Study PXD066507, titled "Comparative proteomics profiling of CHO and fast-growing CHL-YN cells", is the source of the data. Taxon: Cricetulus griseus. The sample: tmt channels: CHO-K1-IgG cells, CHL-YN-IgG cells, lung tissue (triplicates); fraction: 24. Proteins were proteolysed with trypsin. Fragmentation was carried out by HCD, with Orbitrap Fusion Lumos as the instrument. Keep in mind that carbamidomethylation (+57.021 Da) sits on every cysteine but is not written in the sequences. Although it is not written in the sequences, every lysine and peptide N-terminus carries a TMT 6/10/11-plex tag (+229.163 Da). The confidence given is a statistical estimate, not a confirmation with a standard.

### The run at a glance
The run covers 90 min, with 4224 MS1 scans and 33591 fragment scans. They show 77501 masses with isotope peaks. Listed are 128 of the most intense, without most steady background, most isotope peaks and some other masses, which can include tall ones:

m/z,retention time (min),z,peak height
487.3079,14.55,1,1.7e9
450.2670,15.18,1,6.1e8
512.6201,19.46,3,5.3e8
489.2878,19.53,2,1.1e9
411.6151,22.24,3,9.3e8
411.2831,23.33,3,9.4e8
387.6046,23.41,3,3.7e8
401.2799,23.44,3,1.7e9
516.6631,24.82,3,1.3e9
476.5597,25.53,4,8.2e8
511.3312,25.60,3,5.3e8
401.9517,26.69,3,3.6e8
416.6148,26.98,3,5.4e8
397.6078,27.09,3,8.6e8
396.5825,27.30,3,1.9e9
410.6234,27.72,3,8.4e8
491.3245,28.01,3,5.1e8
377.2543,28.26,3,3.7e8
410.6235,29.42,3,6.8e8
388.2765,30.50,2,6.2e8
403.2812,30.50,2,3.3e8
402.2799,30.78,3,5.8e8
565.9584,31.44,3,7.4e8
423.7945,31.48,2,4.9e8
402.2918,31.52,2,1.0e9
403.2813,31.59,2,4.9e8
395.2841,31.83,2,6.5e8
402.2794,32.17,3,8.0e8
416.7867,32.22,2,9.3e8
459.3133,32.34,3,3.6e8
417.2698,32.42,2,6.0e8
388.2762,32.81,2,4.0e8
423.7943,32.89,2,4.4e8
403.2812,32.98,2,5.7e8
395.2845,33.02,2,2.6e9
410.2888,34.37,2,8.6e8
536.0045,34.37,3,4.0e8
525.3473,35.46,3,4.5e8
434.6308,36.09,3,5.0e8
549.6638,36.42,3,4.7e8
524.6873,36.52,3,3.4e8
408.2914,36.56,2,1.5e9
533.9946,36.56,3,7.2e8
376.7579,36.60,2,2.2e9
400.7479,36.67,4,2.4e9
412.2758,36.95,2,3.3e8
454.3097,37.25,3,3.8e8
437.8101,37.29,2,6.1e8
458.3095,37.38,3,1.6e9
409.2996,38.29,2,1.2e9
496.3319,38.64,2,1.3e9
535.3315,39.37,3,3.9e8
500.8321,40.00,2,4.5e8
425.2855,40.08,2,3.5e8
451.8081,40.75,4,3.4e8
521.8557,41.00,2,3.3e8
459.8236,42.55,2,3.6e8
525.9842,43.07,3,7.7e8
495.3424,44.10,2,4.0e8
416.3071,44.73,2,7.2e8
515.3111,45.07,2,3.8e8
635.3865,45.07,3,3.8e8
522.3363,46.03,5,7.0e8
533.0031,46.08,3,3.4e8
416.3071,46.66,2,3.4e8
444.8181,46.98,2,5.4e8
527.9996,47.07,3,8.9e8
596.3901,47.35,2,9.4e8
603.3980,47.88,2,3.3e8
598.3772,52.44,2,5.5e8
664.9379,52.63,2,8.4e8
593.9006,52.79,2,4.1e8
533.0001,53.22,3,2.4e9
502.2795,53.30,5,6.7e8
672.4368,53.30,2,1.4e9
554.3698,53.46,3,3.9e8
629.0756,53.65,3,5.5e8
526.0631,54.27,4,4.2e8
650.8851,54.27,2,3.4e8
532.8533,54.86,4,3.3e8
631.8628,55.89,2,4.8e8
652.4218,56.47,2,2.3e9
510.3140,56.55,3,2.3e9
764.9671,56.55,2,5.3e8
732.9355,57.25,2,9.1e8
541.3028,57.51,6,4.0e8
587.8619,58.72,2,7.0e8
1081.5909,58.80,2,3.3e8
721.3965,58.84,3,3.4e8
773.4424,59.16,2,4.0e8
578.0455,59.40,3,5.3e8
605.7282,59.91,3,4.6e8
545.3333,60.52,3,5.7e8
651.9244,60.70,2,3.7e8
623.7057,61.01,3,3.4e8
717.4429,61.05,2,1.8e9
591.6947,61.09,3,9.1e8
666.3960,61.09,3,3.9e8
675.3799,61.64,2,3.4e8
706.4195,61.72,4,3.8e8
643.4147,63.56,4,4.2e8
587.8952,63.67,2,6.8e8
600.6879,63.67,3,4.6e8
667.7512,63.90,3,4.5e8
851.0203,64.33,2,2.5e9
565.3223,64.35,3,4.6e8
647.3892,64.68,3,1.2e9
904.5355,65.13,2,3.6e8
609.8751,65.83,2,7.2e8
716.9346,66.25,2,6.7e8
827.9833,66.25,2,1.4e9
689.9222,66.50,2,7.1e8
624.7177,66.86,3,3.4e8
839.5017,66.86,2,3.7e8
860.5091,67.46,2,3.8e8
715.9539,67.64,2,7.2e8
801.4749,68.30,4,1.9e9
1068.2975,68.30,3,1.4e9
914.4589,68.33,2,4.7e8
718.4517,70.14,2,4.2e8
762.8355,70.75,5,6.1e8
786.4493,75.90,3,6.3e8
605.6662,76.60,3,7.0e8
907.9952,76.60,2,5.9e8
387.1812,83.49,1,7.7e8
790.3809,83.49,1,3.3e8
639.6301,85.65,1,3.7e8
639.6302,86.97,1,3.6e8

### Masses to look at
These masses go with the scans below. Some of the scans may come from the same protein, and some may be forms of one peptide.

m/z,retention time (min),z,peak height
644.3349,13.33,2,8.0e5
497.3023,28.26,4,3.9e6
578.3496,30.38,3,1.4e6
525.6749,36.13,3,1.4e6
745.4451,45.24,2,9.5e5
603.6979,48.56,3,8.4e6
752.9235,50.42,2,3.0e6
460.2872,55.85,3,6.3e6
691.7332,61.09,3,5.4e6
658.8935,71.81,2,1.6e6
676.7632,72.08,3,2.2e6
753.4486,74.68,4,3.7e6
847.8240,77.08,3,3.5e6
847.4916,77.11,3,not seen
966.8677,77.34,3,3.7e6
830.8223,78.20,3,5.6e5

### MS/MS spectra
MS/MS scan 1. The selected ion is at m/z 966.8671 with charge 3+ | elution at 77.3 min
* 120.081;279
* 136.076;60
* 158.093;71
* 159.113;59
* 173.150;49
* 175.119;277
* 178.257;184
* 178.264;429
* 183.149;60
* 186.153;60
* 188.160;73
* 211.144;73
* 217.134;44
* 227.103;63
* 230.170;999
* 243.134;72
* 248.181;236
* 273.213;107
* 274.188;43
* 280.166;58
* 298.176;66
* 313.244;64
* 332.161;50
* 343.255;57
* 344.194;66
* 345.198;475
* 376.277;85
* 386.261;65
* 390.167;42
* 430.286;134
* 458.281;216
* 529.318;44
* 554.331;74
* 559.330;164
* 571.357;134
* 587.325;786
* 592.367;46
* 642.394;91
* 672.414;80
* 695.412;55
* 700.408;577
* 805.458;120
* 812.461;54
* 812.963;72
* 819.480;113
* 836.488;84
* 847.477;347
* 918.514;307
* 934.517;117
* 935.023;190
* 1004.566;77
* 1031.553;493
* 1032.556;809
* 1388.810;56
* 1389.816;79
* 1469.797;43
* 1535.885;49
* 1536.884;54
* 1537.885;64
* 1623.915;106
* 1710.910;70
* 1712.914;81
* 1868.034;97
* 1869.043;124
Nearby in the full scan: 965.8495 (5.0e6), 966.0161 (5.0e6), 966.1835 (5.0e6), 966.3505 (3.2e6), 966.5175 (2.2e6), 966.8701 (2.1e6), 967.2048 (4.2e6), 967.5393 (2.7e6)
Sequence: DLELFANPFSFKPEYAPISVR
Reliability: very high, 99%
Annotated peaks:
230.170,intact tag
1032.556,b_7
587.325,b_3
700.408,b_4
1031.553,y_9
345.198,b_1
847.477,b_5
918.514,b_6
120.081,imm(F)
175.119,y_1
458.281,b_2
559.330,a_3
430.286,a_2
571.357,y_5
1869.043,b_12 iso1
805.458,y_7
819.480,a_5
1868.034,b_12
642.394,y_6
836.488,internal PFSFK
672.414,a_4
1389.816,y_10 iso1
1004.566,a_7
554.331,y_5-NH3
211.144,internal PI
243.134,internal LE
158.093,y_1-NH3
344.194,y_3-NH3
298.176,internal PIS
1537.885,y_11 iso2
227.103,internal PE
136.076,imm(Y)
183.149,internal PI-CO
280.166,internal PIS-H2O
1388.810,y_10
1536.884,y_11 iso1
332.161,internal PFS
1535.885,y_11
592.367,internal SFK
274.188,y_2
390.167,internal PEY

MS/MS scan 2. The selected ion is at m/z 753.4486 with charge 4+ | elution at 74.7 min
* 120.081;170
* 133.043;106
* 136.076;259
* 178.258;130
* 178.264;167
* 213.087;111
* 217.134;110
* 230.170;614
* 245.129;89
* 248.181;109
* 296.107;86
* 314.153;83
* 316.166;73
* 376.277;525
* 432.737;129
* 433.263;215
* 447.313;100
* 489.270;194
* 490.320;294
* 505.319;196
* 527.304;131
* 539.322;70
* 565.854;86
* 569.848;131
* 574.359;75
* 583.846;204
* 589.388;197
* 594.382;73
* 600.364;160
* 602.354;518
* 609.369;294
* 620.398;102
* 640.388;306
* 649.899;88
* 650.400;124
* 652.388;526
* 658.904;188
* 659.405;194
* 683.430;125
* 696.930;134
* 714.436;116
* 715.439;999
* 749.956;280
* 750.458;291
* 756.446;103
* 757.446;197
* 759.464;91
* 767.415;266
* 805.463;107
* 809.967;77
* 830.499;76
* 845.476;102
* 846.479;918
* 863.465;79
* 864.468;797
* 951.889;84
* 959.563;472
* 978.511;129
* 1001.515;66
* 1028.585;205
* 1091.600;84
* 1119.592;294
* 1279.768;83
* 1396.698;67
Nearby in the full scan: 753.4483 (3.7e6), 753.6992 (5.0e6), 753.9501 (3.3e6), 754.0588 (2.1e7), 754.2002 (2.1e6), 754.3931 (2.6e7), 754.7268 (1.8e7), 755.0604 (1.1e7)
Sequence: YKDTSLLILFKEDYFAK
Reliability: very high, 99%
Annotated peaks:
230.170,intact tag
376.277,y_1
640.388,b_7++
136.076,imm(Y)
433.263,b_3++
583.846,b_6++
757.446,y_4
120.081,imm(F)
696.930,b_8++
527.304,b_5++
447.313,y_2
1279.768,b_7
809.967,y_9++
594.382,y_3
1001.515,y_6
Likely also present: MQLIMLCYNPDFEK, charge 3, m/z 754.06; its peaks: b_2 489.270, y_2 505.319, b_3 602.354, y_3 652.388, b_4 715.439, y_4 767.415, b_5 846.479, y_5 864.468, b_6 959.563, y_6 978.511, b_7 1119.592, b_9 1396.698

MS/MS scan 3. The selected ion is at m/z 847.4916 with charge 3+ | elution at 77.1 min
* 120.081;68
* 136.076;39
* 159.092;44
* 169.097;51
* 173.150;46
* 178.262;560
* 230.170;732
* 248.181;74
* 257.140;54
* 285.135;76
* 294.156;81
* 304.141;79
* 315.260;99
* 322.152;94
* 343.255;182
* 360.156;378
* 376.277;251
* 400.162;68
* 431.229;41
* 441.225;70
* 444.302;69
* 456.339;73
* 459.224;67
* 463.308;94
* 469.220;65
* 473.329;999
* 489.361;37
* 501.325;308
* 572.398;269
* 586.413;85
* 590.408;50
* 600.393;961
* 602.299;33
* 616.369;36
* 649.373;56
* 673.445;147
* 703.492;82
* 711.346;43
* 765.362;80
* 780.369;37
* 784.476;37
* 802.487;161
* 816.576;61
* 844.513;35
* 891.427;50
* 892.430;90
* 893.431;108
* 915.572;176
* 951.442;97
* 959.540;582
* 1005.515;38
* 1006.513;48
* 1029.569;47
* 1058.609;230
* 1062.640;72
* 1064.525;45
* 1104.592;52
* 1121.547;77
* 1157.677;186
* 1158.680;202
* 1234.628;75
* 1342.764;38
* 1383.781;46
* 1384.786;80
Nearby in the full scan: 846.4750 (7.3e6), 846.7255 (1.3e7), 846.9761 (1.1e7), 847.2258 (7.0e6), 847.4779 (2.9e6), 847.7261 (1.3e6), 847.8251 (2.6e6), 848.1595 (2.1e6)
Sequence: LTGVPFDVVPSHFLESLPK
Reliability: very high, 99%
Annotated peaks:
473.329,y_2
600.393,b_4
230.170,intact tag
959.540,b_7
360.156,internal PFD
501.325,b_3
572.398,a_4
376.277,y_1
1058.609,b_8
1158.680,b_9 iso1
1157.677,b_9
343.255,b_1
915.572,y_6
802.487,y_5
673.445,y_4
315.260,a_1
322.152,internal PSH
586.413,y_3
304.141,internal PSH-H2O
285.135,internal HF
1062.640,y_7
444.302,b_2
120.081,imm(F)
459.224,internal VPFD
469.220,internal PSHF
257.140,internal HF-CO
1383.781,y_10
711.346,internal PSHFLE
784.476,y_5-H2O
844.513,b_6
Likely also present: ADGEYWLGLQNLHLLTLK, charge 3, m/z 848.16; its peaks: y_2 489.361, y_3 590.408, b_4 602.299, y_4 703.492, b_5 765.362, y_5 816.576, b_6 951.442, b_7 1064.525, b_8 1121.547, b_9 1234.628

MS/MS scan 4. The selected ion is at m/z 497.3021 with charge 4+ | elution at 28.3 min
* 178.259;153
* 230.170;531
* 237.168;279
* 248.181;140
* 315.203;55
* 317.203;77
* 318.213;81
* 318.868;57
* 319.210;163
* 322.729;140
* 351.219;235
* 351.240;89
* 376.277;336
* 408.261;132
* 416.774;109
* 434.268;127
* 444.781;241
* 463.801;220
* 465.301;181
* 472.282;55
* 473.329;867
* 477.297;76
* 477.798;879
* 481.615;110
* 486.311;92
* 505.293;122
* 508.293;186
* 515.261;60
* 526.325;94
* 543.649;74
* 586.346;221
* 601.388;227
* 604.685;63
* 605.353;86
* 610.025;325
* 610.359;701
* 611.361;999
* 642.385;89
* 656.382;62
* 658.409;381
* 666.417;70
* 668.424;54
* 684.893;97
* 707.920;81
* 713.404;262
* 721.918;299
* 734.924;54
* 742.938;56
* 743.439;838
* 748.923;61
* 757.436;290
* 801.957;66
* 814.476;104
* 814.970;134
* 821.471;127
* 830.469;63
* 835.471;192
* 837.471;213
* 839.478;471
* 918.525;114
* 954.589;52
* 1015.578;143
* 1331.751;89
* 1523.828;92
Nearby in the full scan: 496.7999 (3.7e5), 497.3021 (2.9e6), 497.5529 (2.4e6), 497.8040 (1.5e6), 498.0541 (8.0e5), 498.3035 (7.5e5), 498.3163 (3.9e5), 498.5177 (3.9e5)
Sequence: GKGNRPPYGGAPK
Reliability: very high, 99%
Annotated peaks:
477.798,b_5-NH3++
473.329,y_2
230.170,intact tag
658.409,y_5
376.277,y_1
721.918,b_10++
757.436,b_11++
237.168,y_2++
713.404,b_10-NH3++
601.388,y_4
586.346,y_9++
508.293,y_8++
1015.578,y_8
322.729,b_2++
408.261,b_4++
821.471,y_6
505.293,b_11+++
918.525,y_7
481.615,b_10+++
684.893,b_9-NH3++
526.325,b_6-NH3++
486.311,b_5++
351.240,b_3++
656.382,b_8-NH3++
748.923,b_11-NH3++
954.589,b_5-NH3

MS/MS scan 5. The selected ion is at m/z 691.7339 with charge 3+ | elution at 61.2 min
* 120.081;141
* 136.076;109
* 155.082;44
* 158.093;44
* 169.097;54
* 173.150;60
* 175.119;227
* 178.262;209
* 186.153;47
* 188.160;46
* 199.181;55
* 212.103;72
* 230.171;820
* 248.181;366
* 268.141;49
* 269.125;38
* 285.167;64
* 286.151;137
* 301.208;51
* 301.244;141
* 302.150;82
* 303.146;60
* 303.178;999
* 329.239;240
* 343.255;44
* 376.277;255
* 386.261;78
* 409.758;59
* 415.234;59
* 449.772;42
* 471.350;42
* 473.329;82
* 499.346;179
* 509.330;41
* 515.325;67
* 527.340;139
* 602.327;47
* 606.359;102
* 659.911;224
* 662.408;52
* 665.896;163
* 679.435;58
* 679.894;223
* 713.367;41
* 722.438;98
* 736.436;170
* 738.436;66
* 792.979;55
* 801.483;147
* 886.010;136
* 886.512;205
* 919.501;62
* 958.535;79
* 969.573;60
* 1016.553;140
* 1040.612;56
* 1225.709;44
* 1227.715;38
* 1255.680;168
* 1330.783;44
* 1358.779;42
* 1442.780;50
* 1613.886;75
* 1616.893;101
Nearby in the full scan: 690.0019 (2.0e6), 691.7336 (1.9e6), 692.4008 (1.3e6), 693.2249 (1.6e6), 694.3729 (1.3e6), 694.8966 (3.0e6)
Sequence: VGLYRPAAPGFLIADQR
Reliability: very high, 99%
Annotated peaks:
303.178,y_2
230.171,intact tag
329.239,b_1
175.119,y_1
679.894,b_11++
886.512,b_15++ iso1
499.346,b_3
736.436,b_12++
1255.680,y_12
801.483,b_5-NH3
120.081,imm(F)
301.244,a_1
1016.553,y_9
286.151,y_2-NH3
886.010,b_15++
136.076,imm(Y)
606.359,b_10++
302.150,internal PGF
386.261,b_2
285.167,y_2-H2O
919.501,y_8
969.573,b_7-NH3
415.234,internal PGFL
409.758,b_5++
1040.612,b_8-NH3
792.979,b_13++
169.097,internal PA
662.408,b_4
602.327,y_5
158.093,y_1-NH3
155.082,internal PG
1330.783,a_11
449.772,b_6-NH3++
1358.779,b_11
471.350,a_3

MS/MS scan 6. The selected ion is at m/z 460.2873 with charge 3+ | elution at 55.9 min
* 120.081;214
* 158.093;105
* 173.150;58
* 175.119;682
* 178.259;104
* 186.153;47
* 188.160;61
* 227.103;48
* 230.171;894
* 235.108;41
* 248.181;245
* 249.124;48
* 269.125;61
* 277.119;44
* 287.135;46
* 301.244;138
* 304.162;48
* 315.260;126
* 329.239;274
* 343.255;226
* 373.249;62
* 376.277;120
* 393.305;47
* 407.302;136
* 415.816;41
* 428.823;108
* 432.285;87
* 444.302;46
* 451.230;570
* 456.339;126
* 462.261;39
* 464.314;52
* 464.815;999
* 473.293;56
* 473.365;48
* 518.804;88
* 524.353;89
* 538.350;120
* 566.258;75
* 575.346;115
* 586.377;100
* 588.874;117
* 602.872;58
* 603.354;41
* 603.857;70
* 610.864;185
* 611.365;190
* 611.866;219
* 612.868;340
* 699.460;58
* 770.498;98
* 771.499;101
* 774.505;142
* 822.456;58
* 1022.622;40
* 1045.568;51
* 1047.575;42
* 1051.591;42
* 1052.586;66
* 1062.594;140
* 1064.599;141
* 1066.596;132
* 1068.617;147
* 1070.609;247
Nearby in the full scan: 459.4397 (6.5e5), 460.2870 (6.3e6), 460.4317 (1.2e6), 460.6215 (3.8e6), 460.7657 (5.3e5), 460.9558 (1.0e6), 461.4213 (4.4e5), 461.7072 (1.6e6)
Sequence: LLKDFER
Reliability: very high, 99%
Annotated peaks:
464.815,b_4++
230.171,intact tag
175.119,y_1
451.230,y_3
343.255,b_1
120.081,imm(F)
407.302,b_3++
456.339,b_2
315.260,a_1
538.350,b_5++
158.093,y_1-NH3
586.377,internal LKD
518.804,y_6++
566.258,y_4
602.872,b_6++
304.162,y_2
287.135,y_2-NH3
462.261,y_5++

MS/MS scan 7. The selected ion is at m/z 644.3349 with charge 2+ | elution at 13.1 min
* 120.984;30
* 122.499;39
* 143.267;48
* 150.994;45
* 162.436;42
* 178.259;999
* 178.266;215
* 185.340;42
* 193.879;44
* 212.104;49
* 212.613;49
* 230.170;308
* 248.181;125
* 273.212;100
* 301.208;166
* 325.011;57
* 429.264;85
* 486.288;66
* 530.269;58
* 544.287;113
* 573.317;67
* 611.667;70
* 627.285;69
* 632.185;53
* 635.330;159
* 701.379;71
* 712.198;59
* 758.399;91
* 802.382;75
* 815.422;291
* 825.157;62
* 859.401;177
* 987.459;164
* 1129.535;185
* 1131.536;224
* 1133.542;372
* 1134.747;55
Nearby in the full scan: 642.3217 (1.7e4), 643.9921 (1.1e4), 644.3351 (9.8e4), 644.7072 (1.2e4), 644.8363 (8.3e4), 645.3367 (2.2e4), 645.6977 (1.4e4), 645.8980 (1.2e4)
Sequence: AQGSAGGGPGGSR
Reliability: very high, 99%
Annotated peaks:
230.170,intact tag
815.422,b_8
859.401,y_11
301.208,b_1
987.459,y_12
635.330,prec-H2O++
273.212,a_1
758.399,b_7
429.264,b_2
802.382,y_10
701.379,b_6
627.285,y_8-NH3
573.317,b_4
486.288,b_3
530.269,y_6
212.104,internal GGP

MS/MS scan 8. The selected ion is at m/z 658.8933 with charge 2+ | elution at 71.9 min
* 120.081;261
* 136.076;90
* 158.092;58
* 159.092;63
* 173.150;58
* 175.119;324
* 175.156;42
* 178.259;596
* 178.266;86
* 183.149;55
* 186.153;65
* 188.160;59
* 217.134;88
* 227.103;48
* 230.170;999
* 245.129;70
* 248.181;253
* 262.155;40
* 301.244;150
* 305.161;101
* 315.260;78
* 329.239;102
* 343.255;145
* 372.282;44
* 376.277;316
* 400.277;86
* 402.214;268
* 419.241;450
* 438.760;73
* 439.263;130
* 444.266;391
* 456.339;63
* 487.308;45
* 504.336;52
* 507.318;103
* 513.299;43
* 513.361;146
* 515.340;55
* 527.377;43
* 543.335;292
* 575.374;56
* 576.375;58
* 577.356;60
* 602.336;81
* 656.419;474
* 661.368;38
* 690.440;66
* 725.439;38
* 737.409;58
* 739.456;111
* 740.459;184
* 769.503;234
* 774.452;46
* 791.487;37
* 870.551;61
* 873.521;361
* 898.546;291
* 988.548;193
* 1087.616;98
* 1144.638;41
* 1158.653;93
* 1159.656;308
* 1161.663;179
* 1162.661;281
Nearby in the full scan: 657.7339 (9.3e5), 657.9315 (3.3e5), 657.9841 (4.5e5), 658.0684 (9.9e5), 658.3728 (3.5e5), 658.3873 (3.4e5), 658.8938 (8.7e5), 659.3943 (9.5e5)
Sequence: VDVLLEPFR
Reliability: very high, 99%
Annotated peaks:
230.170,intact tag
656.419,b_4
419.241,y_3
444.266,b_2
873.521,y_7
175.119,y_1
543.335,b_3
898.546,b_6
402.214,y_3-NH3
120.081,imm(F)
769.503,b_5
988.548,y_8
301.244,a_1
329.239,b_1
305.161,y_2-NH3
217.134,internal PF-CO
245.129,internal PF
870.551,a_6
158.092,y_1-NH3
515.340,a_3
227.103,internal EP
774.452,y_6
661.368,y_5

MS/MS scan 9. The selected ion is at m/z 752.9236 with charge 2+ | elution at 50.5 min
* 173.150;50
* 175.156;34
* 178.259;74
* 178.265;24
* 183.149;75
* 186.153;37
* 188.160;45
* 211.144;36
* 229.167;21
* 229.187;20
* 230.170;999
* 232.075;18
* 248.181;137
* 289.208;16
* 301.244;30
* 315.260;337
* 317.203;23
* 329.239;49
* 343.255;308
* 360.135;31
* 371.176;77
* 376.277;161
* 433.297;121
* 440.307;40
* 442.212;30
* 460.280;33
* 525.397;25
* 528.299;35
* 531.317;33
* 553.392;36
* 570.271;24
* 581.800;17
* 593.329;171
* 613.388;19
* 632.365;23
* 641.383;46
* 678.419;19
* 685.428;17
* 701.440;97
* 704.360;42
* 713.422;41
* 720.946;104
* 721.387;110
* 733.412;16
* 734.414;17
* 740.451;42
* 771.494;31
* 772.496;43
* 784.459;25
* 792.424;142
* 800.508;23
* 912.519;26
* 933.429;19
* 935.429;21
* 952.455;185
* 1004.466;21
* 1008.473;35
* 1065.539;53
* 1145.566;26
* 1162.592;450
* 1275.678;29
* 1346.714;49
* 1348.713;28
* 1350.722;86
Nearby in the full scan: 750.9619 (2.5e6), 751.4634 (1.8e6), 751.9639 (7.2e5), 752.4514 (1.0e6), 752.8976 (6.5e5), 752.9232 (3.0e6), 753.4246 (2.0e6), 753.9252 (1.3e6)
Sequence: LPICAQCGK
Reliability: very high, 99%
Annotated peaks:
230.170,intact tag
1162.592,y_8
315.260,a_1
343.255,b_1
952.455,y_6
593.329,y_3
376.277,y_1
792.424,y_5
433.297,y_2
721.387,y_4
371.176,internal PIC
183.149,internal PI-CO
1065.539,y_7
704.360,y_4-NH3
713.422,b_4
440.307,b_2
211.144,internal PI
553.392,b_3
360.135,internal CAQ
442.212,internal PICA
912.519,b_6
1145.566,y_8-NH3
525.397,a_3
784.459,b_5
570.271,internal PICAQ
935.429,y_6-NH3
232.075,internal CA
581.800,y_8++
685.428,a_4

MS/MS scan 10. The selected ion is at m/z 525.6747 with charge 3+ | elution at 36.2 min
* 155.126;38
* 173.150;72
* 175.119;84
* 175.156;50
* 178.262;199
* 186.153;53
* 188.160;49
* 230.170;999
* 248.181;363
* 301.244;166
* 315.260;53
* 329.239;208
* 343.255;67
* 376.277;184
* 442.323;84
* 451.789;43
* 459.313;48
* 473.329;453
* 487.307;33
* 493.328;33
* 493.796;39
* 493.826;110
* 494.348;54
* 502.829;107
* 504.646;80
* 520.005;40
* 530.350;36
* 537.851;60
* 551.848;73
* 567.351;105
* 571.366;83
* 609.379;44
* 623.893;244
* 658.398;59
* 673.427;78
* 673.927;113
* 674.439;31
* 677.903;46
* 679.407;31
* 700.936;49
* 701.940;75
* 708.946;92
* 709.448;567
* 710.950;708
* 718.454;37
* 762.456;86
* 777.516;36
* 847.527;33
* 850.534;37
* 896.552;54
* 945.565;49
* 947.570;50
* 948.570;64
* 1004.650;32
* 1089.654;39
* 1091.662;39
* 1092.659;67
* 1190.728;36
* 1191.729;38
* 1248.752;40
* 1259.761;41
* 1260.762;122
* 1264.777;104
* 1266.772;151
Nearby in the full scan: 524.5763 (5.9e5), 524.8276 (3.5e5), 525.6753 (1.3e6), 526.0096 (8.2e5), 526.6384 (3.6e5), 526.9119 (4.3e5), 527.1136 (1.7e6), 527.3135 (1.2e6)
Sequence: VIESSKPK
Reliability: very high, 99%
Annotated peaks:
230.170,intact tag
473.329,y_2
623.893,y_7++
329.239,b_1
376.277,y_1
301.244,a_1
493.826,y_5-H2O++
502.829,y_5++
567.351,y_6++
442.323,b_2
571.366,b_3
551.848,b_6++
658.398,b_4
459.313,y_4++
520.005,prec-NH3+++
1004.650,y_5

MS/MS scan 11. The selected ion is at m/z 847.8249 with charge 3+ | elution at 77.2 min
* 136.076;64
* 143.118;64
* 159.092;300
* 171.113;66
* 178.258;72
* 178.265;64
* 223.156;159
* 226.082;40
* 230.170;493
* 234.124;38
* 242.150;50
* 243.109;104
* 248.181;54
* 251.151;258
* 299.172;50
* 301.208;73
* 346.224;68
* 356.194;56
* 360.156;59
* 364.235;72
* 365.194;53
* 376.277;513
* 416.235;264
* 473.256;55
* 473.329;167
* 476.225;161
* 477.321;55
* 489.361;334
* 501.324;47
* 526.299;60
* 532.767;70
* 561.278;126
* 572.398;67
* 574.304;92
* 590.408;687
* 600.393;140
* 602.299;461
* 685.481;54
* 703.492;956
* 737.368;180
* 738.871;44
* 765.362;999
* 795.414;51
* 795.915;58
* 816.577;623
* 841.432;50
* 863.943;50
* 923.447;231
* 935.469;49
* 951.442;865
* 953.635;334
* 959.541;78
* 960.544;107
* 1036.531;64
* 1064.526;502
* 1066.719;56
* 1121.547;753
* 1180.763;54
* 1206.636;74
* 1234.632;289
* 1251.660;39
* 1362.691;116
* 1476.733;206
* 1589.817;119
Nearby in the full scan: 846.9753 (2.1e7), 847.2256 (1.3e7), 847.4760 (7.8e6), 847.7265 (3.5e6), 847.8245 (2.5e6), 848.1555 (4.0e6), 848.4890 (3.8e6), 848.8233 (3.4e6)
Sequence: LTGVPFDVVPSHFLESLPK with an M+1 precursor
Reliability: low, 45%
Annotated peaks:
376.277,y_1
230.170,intact tag
473.329,y_2
600.393,b_4
960.544,b_7 iso1
959.541,b_7
572.398,a_4
501.324,b_3

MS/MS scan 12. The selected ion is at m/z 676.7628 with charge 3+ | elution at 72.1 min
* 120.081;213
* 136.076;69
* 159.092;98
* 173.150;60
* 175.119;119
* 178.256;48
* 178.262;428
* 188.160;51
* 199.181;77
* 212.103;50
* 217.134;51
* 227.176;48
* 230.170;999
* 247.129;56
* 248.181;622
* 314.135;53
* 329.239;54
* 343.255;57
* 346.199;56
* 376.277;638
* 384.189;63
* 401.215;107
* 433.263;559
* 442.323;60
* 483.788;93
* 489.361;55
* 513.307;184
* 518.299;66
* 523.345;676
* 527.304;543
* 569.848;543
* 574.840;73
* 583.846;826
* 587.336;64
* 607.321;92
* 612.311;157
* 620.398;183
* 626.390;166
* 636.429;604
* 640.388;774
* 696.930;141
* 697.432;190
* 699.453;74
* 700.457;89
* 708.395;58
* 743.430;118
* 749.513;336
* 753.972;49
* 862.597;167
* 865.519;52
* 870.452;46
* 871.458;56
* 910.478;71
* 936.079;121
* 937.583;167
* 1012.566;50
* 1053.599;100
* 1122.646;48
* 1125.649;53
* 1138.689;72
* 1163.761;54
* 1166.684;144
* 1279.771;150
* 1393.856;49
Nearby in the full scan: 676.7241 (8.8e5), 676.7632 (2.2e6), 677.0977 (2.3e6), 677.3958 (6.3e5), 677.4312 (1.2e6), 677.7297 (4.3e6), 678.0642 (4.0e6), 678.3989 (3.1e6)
Relative to scan 2, this peptide measures about 982.50 Da lighter. Shared peaks include scan 2's b_3++, b_5++, b_6++, b_7, b_7++, b_8++ and y_1.
Sequence: YKDTSLLILFK
Reliability: very high, 99%
Annotated peaks:
230.170,intact tag
583.846,b_6++
640.388,b_7++
523.345,y_2
376.277,y_1
636.429,y_3
433.263,b_3++
527.304,b_5++
749.513,y_4
120.081,imm(F)
697.432,b_8++ iso1
862.597,y_5
1279.771,b_7
1166.684,b_6
696.930,b_8++
1053.599,b_5
483.788,b_4++
199.181,internal LL-CO
574.840,b_6-H2O++
1138.689,a_6
136.076,imm(Y)
518.299,b_5-H2O++
1163.761,y_8
865.519,b_3
227.176,internal LL

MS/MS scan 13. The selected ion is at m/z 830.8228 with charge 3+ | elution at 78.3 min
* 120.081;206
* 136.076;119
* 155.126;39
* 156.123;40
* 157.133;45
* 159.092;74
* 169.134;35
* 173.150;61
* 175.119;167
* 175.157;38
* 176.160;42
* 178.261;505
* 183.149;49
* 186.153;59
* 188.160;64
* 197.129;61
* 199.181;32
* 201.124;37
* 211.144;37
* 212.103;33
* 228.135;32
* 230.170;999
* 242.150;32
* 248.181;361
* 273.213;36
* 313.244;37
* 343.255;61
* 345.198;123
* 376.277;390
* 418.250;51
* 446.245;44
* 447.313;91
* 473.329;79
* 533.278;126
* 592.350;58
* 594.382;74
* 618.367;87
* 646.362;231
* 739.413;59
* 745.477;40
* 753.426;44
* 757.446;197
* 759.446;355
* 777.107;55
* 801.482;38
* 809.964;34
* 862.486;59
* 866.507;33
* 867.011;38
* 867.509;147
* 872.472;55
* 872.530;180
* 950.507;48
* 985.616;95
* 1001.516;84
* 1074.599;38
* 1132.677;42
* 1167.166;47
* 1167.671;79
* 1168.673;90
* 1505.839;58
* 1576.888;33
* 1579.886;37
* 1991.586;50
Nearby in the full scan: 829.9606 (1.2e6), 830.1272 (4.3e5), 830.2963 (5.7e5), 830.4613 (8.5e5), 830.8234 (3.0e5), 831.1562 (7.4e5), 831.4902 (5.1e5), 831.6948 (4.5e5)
Compared with scan 2, the neutral mass is about 520.32 Da lighter. Recurring here: scan 2's y_1, y_2, y_3, y_4, y_6 and y_9++. Moved by the same mass: that scan's b_7 to 759.446 (b_5 here).
Sequence: DTSLLILFKEDYFAK
Reliability: very high, 99%
Annotated peaks:
230.170,intact tag
376.277,y_1
759.446,b_5
646.362,b_4
120.081,imm(F)
757.446,y_4
872.530,b_6
867.509,b_11++
533.278,b_3
345.198,b_1
136.076,imm(Y)
985.616,b_7
447.313,y_2
618.367,a_4
1001.516,y_6
594.382,y_3
1505.839,y_8
872.472,y_5
418.250,a_2
753.426,y_8++
446.245,b_2
1132.677,b_8
745.477,b_9++
801.482,b_10-NH3++
867.011,y_10++ iso1
201.124,internal SL
809.964,y_9++
866.507,y_10++

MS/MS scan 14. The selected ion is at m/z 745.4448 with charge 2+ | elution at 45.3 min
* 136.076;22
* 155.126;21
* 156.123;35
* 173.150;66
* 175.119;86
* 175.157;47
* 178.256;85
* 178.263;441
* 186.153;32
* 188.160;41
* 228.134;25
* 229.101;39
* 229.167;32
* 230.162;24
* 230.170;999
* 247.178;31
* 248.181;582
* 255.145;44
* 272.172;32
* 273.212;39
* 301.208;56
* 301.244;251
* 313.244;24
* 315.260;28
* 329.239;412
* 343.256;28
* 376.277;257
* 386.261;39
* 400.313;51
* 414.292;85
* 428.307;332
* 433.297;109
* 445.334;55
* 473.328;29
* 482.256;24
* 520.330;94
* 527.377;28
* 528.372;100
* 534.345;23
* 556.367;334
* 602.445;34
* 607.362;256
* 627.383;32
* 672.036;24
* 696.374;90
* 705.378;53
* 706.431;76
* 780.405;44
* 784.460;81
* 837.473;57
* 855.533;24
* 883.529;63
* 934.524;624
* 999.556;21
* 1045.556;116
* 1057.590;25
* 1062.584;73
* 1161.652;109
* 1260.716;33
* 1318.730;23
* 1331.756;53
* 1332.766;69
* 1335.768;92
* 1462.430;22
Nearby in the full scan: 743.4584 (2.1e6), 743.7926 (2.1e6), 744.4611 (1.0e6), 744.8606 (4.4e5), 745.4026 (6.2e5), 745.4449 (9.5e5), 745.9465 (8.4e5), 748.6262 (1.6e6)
Sequence: VVQPMVSSGK
Reliability: very high, 99%
Annotated peaks:
230.170,intact tag
934.524,y_7
329.239,b_1
556.367,b_3
428.307,b_2
376.277,y_1
607.362,y_4
301.244,a_1
1045.556,y_8-NH3
433.297,y_2
1161.652,y_9
528.372,a_3
520.330,y_3
784.460,b_5
706.431,y_5
1062.584,y_8
883.529,b_6
837.473,y_6
400.313,a_2
229.101,internal PM
1057.590,b_8
228.134,internal VQ
855.533,a_6

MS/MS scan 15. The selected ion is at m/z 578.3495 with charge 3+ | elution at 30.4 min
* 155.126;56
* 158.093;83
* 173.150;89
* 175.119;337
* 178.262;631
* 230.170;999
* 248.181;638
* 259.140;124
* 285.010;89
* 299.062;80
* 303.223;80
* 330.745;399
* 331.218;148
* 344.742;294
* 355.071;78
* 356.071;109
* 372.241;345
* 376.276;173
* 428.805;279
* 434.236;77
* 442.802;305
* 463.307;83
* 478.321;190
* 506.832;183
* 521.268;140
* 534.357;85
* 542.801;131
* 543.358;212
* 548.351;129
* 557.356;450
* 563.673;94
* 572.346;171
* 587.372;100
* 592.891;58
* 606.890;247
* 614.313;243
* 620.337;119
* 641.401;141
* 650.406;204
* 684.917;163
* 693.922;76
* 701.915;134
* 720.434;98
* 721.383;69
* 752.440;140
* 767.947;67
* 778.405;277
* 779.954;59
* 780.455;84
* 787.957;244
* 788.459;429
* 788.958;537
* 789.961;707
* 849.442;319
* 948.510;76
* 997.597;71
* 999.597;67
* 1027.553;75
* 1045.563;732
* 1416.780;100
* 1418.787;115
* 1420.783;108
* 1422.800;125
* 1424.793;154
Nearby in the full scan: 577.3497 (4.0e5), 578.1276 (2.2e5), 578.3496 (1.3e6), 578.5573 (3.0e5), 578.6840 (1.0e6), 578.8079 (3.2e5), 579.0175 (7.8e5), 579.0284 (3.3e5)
Sequence: TKPVAGTVSSATR
Reliability: very high, 99%
Annotated peaks:
230.170,intact tag
1045.563,y_11
557.356,b_7++
175.119,y_1
849.442,y_9
442.802,b_4++
344.742,b_2++
778.405,y_8
606.890,b_8++
650.406,b_9++
478.321,b_5++
506.832,b_6++
572.346,prec-H2O+++
684.917,b_10-H2O++
331.218,b_1
641.401,b_9-H2O++
521.268,y_5
701.915,y_12++
548.351,b_7-H2O++
259.140,y_2-NH3
620.337,y_6
720.434,b_11-H2O++
158.093,y_1-NH3
303.223,a_1
434.236,y_4
693.922,b_10++
948.510,y_10
1027.553,y_11-H2O
721.383,y_7

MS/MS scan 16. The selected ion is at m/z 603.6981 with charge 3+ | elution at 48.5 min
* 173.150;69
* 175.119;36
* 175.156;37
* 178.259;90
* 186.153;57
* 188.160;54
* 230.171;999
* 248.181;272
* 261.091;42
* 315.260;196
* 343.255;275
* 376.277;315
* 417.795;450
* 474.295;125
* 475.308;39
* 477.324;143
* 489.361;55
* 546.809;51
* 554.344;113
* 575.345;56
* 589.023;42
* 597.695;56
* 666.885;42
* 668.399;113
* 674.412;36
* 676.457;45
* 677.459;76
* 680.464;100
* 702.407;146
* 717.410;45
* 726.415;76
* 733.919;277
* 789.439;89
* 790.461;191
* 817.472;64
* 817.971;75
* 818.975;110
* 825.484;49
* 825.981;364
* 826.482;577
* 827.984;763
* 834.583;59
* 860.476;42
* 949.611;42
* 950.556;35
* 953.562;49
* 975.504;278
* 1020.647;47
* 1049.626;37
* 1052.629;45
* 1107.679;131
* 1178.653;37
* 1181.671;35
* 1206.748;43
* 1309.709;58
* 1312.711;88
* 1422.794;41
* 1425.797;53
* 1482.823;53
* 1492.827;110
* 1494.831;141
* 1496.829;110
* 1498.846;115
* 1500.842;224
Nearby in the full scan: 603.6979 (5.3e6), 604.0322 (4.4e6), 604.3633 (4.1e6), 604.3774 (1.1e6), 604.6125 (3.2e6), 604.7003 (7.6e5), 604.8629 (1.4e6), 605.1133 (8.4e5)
Sequence: LMEVSADKTK
Reliability: very high, 99%
Annotated peaks:
230.171,intact tag
417.795,y_3++
376.277,y_1
975.504,b_7
733.919,y_9++
343.255,b_1
315.260,a_1
702.407,b_4
477.324,y_2
1107.679,y_6
474.295,b_2
668.399,y_8++
554.344,y_6++
789.439,b_5
834.583,y_3
575.345,a_3
597.695,prec-H2O+++
1020.647,y_5
717.410,b_9++
1206.748,y_7
666.885,b_8++
949.611,y_4
860.476,b_6
475.308,y_4++
674.412,a_4

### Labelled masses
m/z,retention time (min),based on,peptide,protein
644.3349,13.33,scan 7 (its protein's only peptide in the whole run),AQGSAGGGPGGSR,Shf (rests on one peptide)
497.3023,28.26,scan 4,GKGNRPPYGGAPK,Ssb
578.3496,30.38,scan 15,TKPVAGTVSSATR,Dlgap5
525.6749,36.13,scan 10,VIESSKPK,Alpha-methylacyl-CoA racemase (A0A3L7I507)
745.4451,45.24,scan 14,VVQPMVSSGK,Dlgap5
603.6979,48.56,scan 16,LMEVSADKTK,Ssb
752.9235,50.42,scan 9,LPICAQCGK,ZNF330
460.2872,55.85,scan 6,LLKDFER,Epm2aip1
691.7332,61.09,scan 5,VGLYRPAAPGFLIADQR,Dlgap5
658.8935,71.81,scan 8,VDVLLEPFR,Alpha-methylacyl-CoA racemase (A0A3L7I507)
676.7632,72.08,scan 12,YKDTSLLILFK,Ssb
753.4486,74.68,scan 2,YKDTSLLILFKEDYFAK,Ssb
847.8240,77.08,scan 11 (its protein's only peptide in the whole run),LTGVPFDVVPSHFLESLPK with an M+1 precursor (only a guess),"N-acetylserotonin O-methyltransferase-like protein (A0A8C2LRH6), if the peptide is right (rests on one peptide)"
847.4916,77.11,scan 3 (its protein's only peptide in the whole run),LTGVPFDVVPSHFLESLPK,N-acetylserotonin O-methyltransferase-like protein (A0A8C2LRH6) (rests on one peptide)
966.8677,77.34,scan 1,DLELFANPFSFKPEYAPISVR,Epm2aip1
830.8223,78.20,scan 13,DTSLLILFKEDYFAK,Ssb

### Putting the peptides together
- Scans 1 and 6: 2 peptides of EPM2A-interacting protein 1 (Epm2aip1, G3HTA6). These scans cover residues 468-474 and 485-505 of its 606 residues.
- Scans 2, 4, 12, 13 and 16: 5 peptides of Lupus La protein homolog (Ssb, G3GU92). These scans cover residues 79-88, 175-191 and 344-356 of its 407 residues.
- Scans 5, 14 and 15: 3 peptides of Disks large-associated protein 5 (Dlgap5, A0A9J7ET83). These scans cover residues 119-135, 193-202 and 212-224 of its 842 residues.
- Scans 8 and 10: 2 peptides of Alpha-methylacyl-CoA racemase (LOC100758278, A0A3L7I507). These scans cover residues 73-81 and 372-379 of its 382 residues.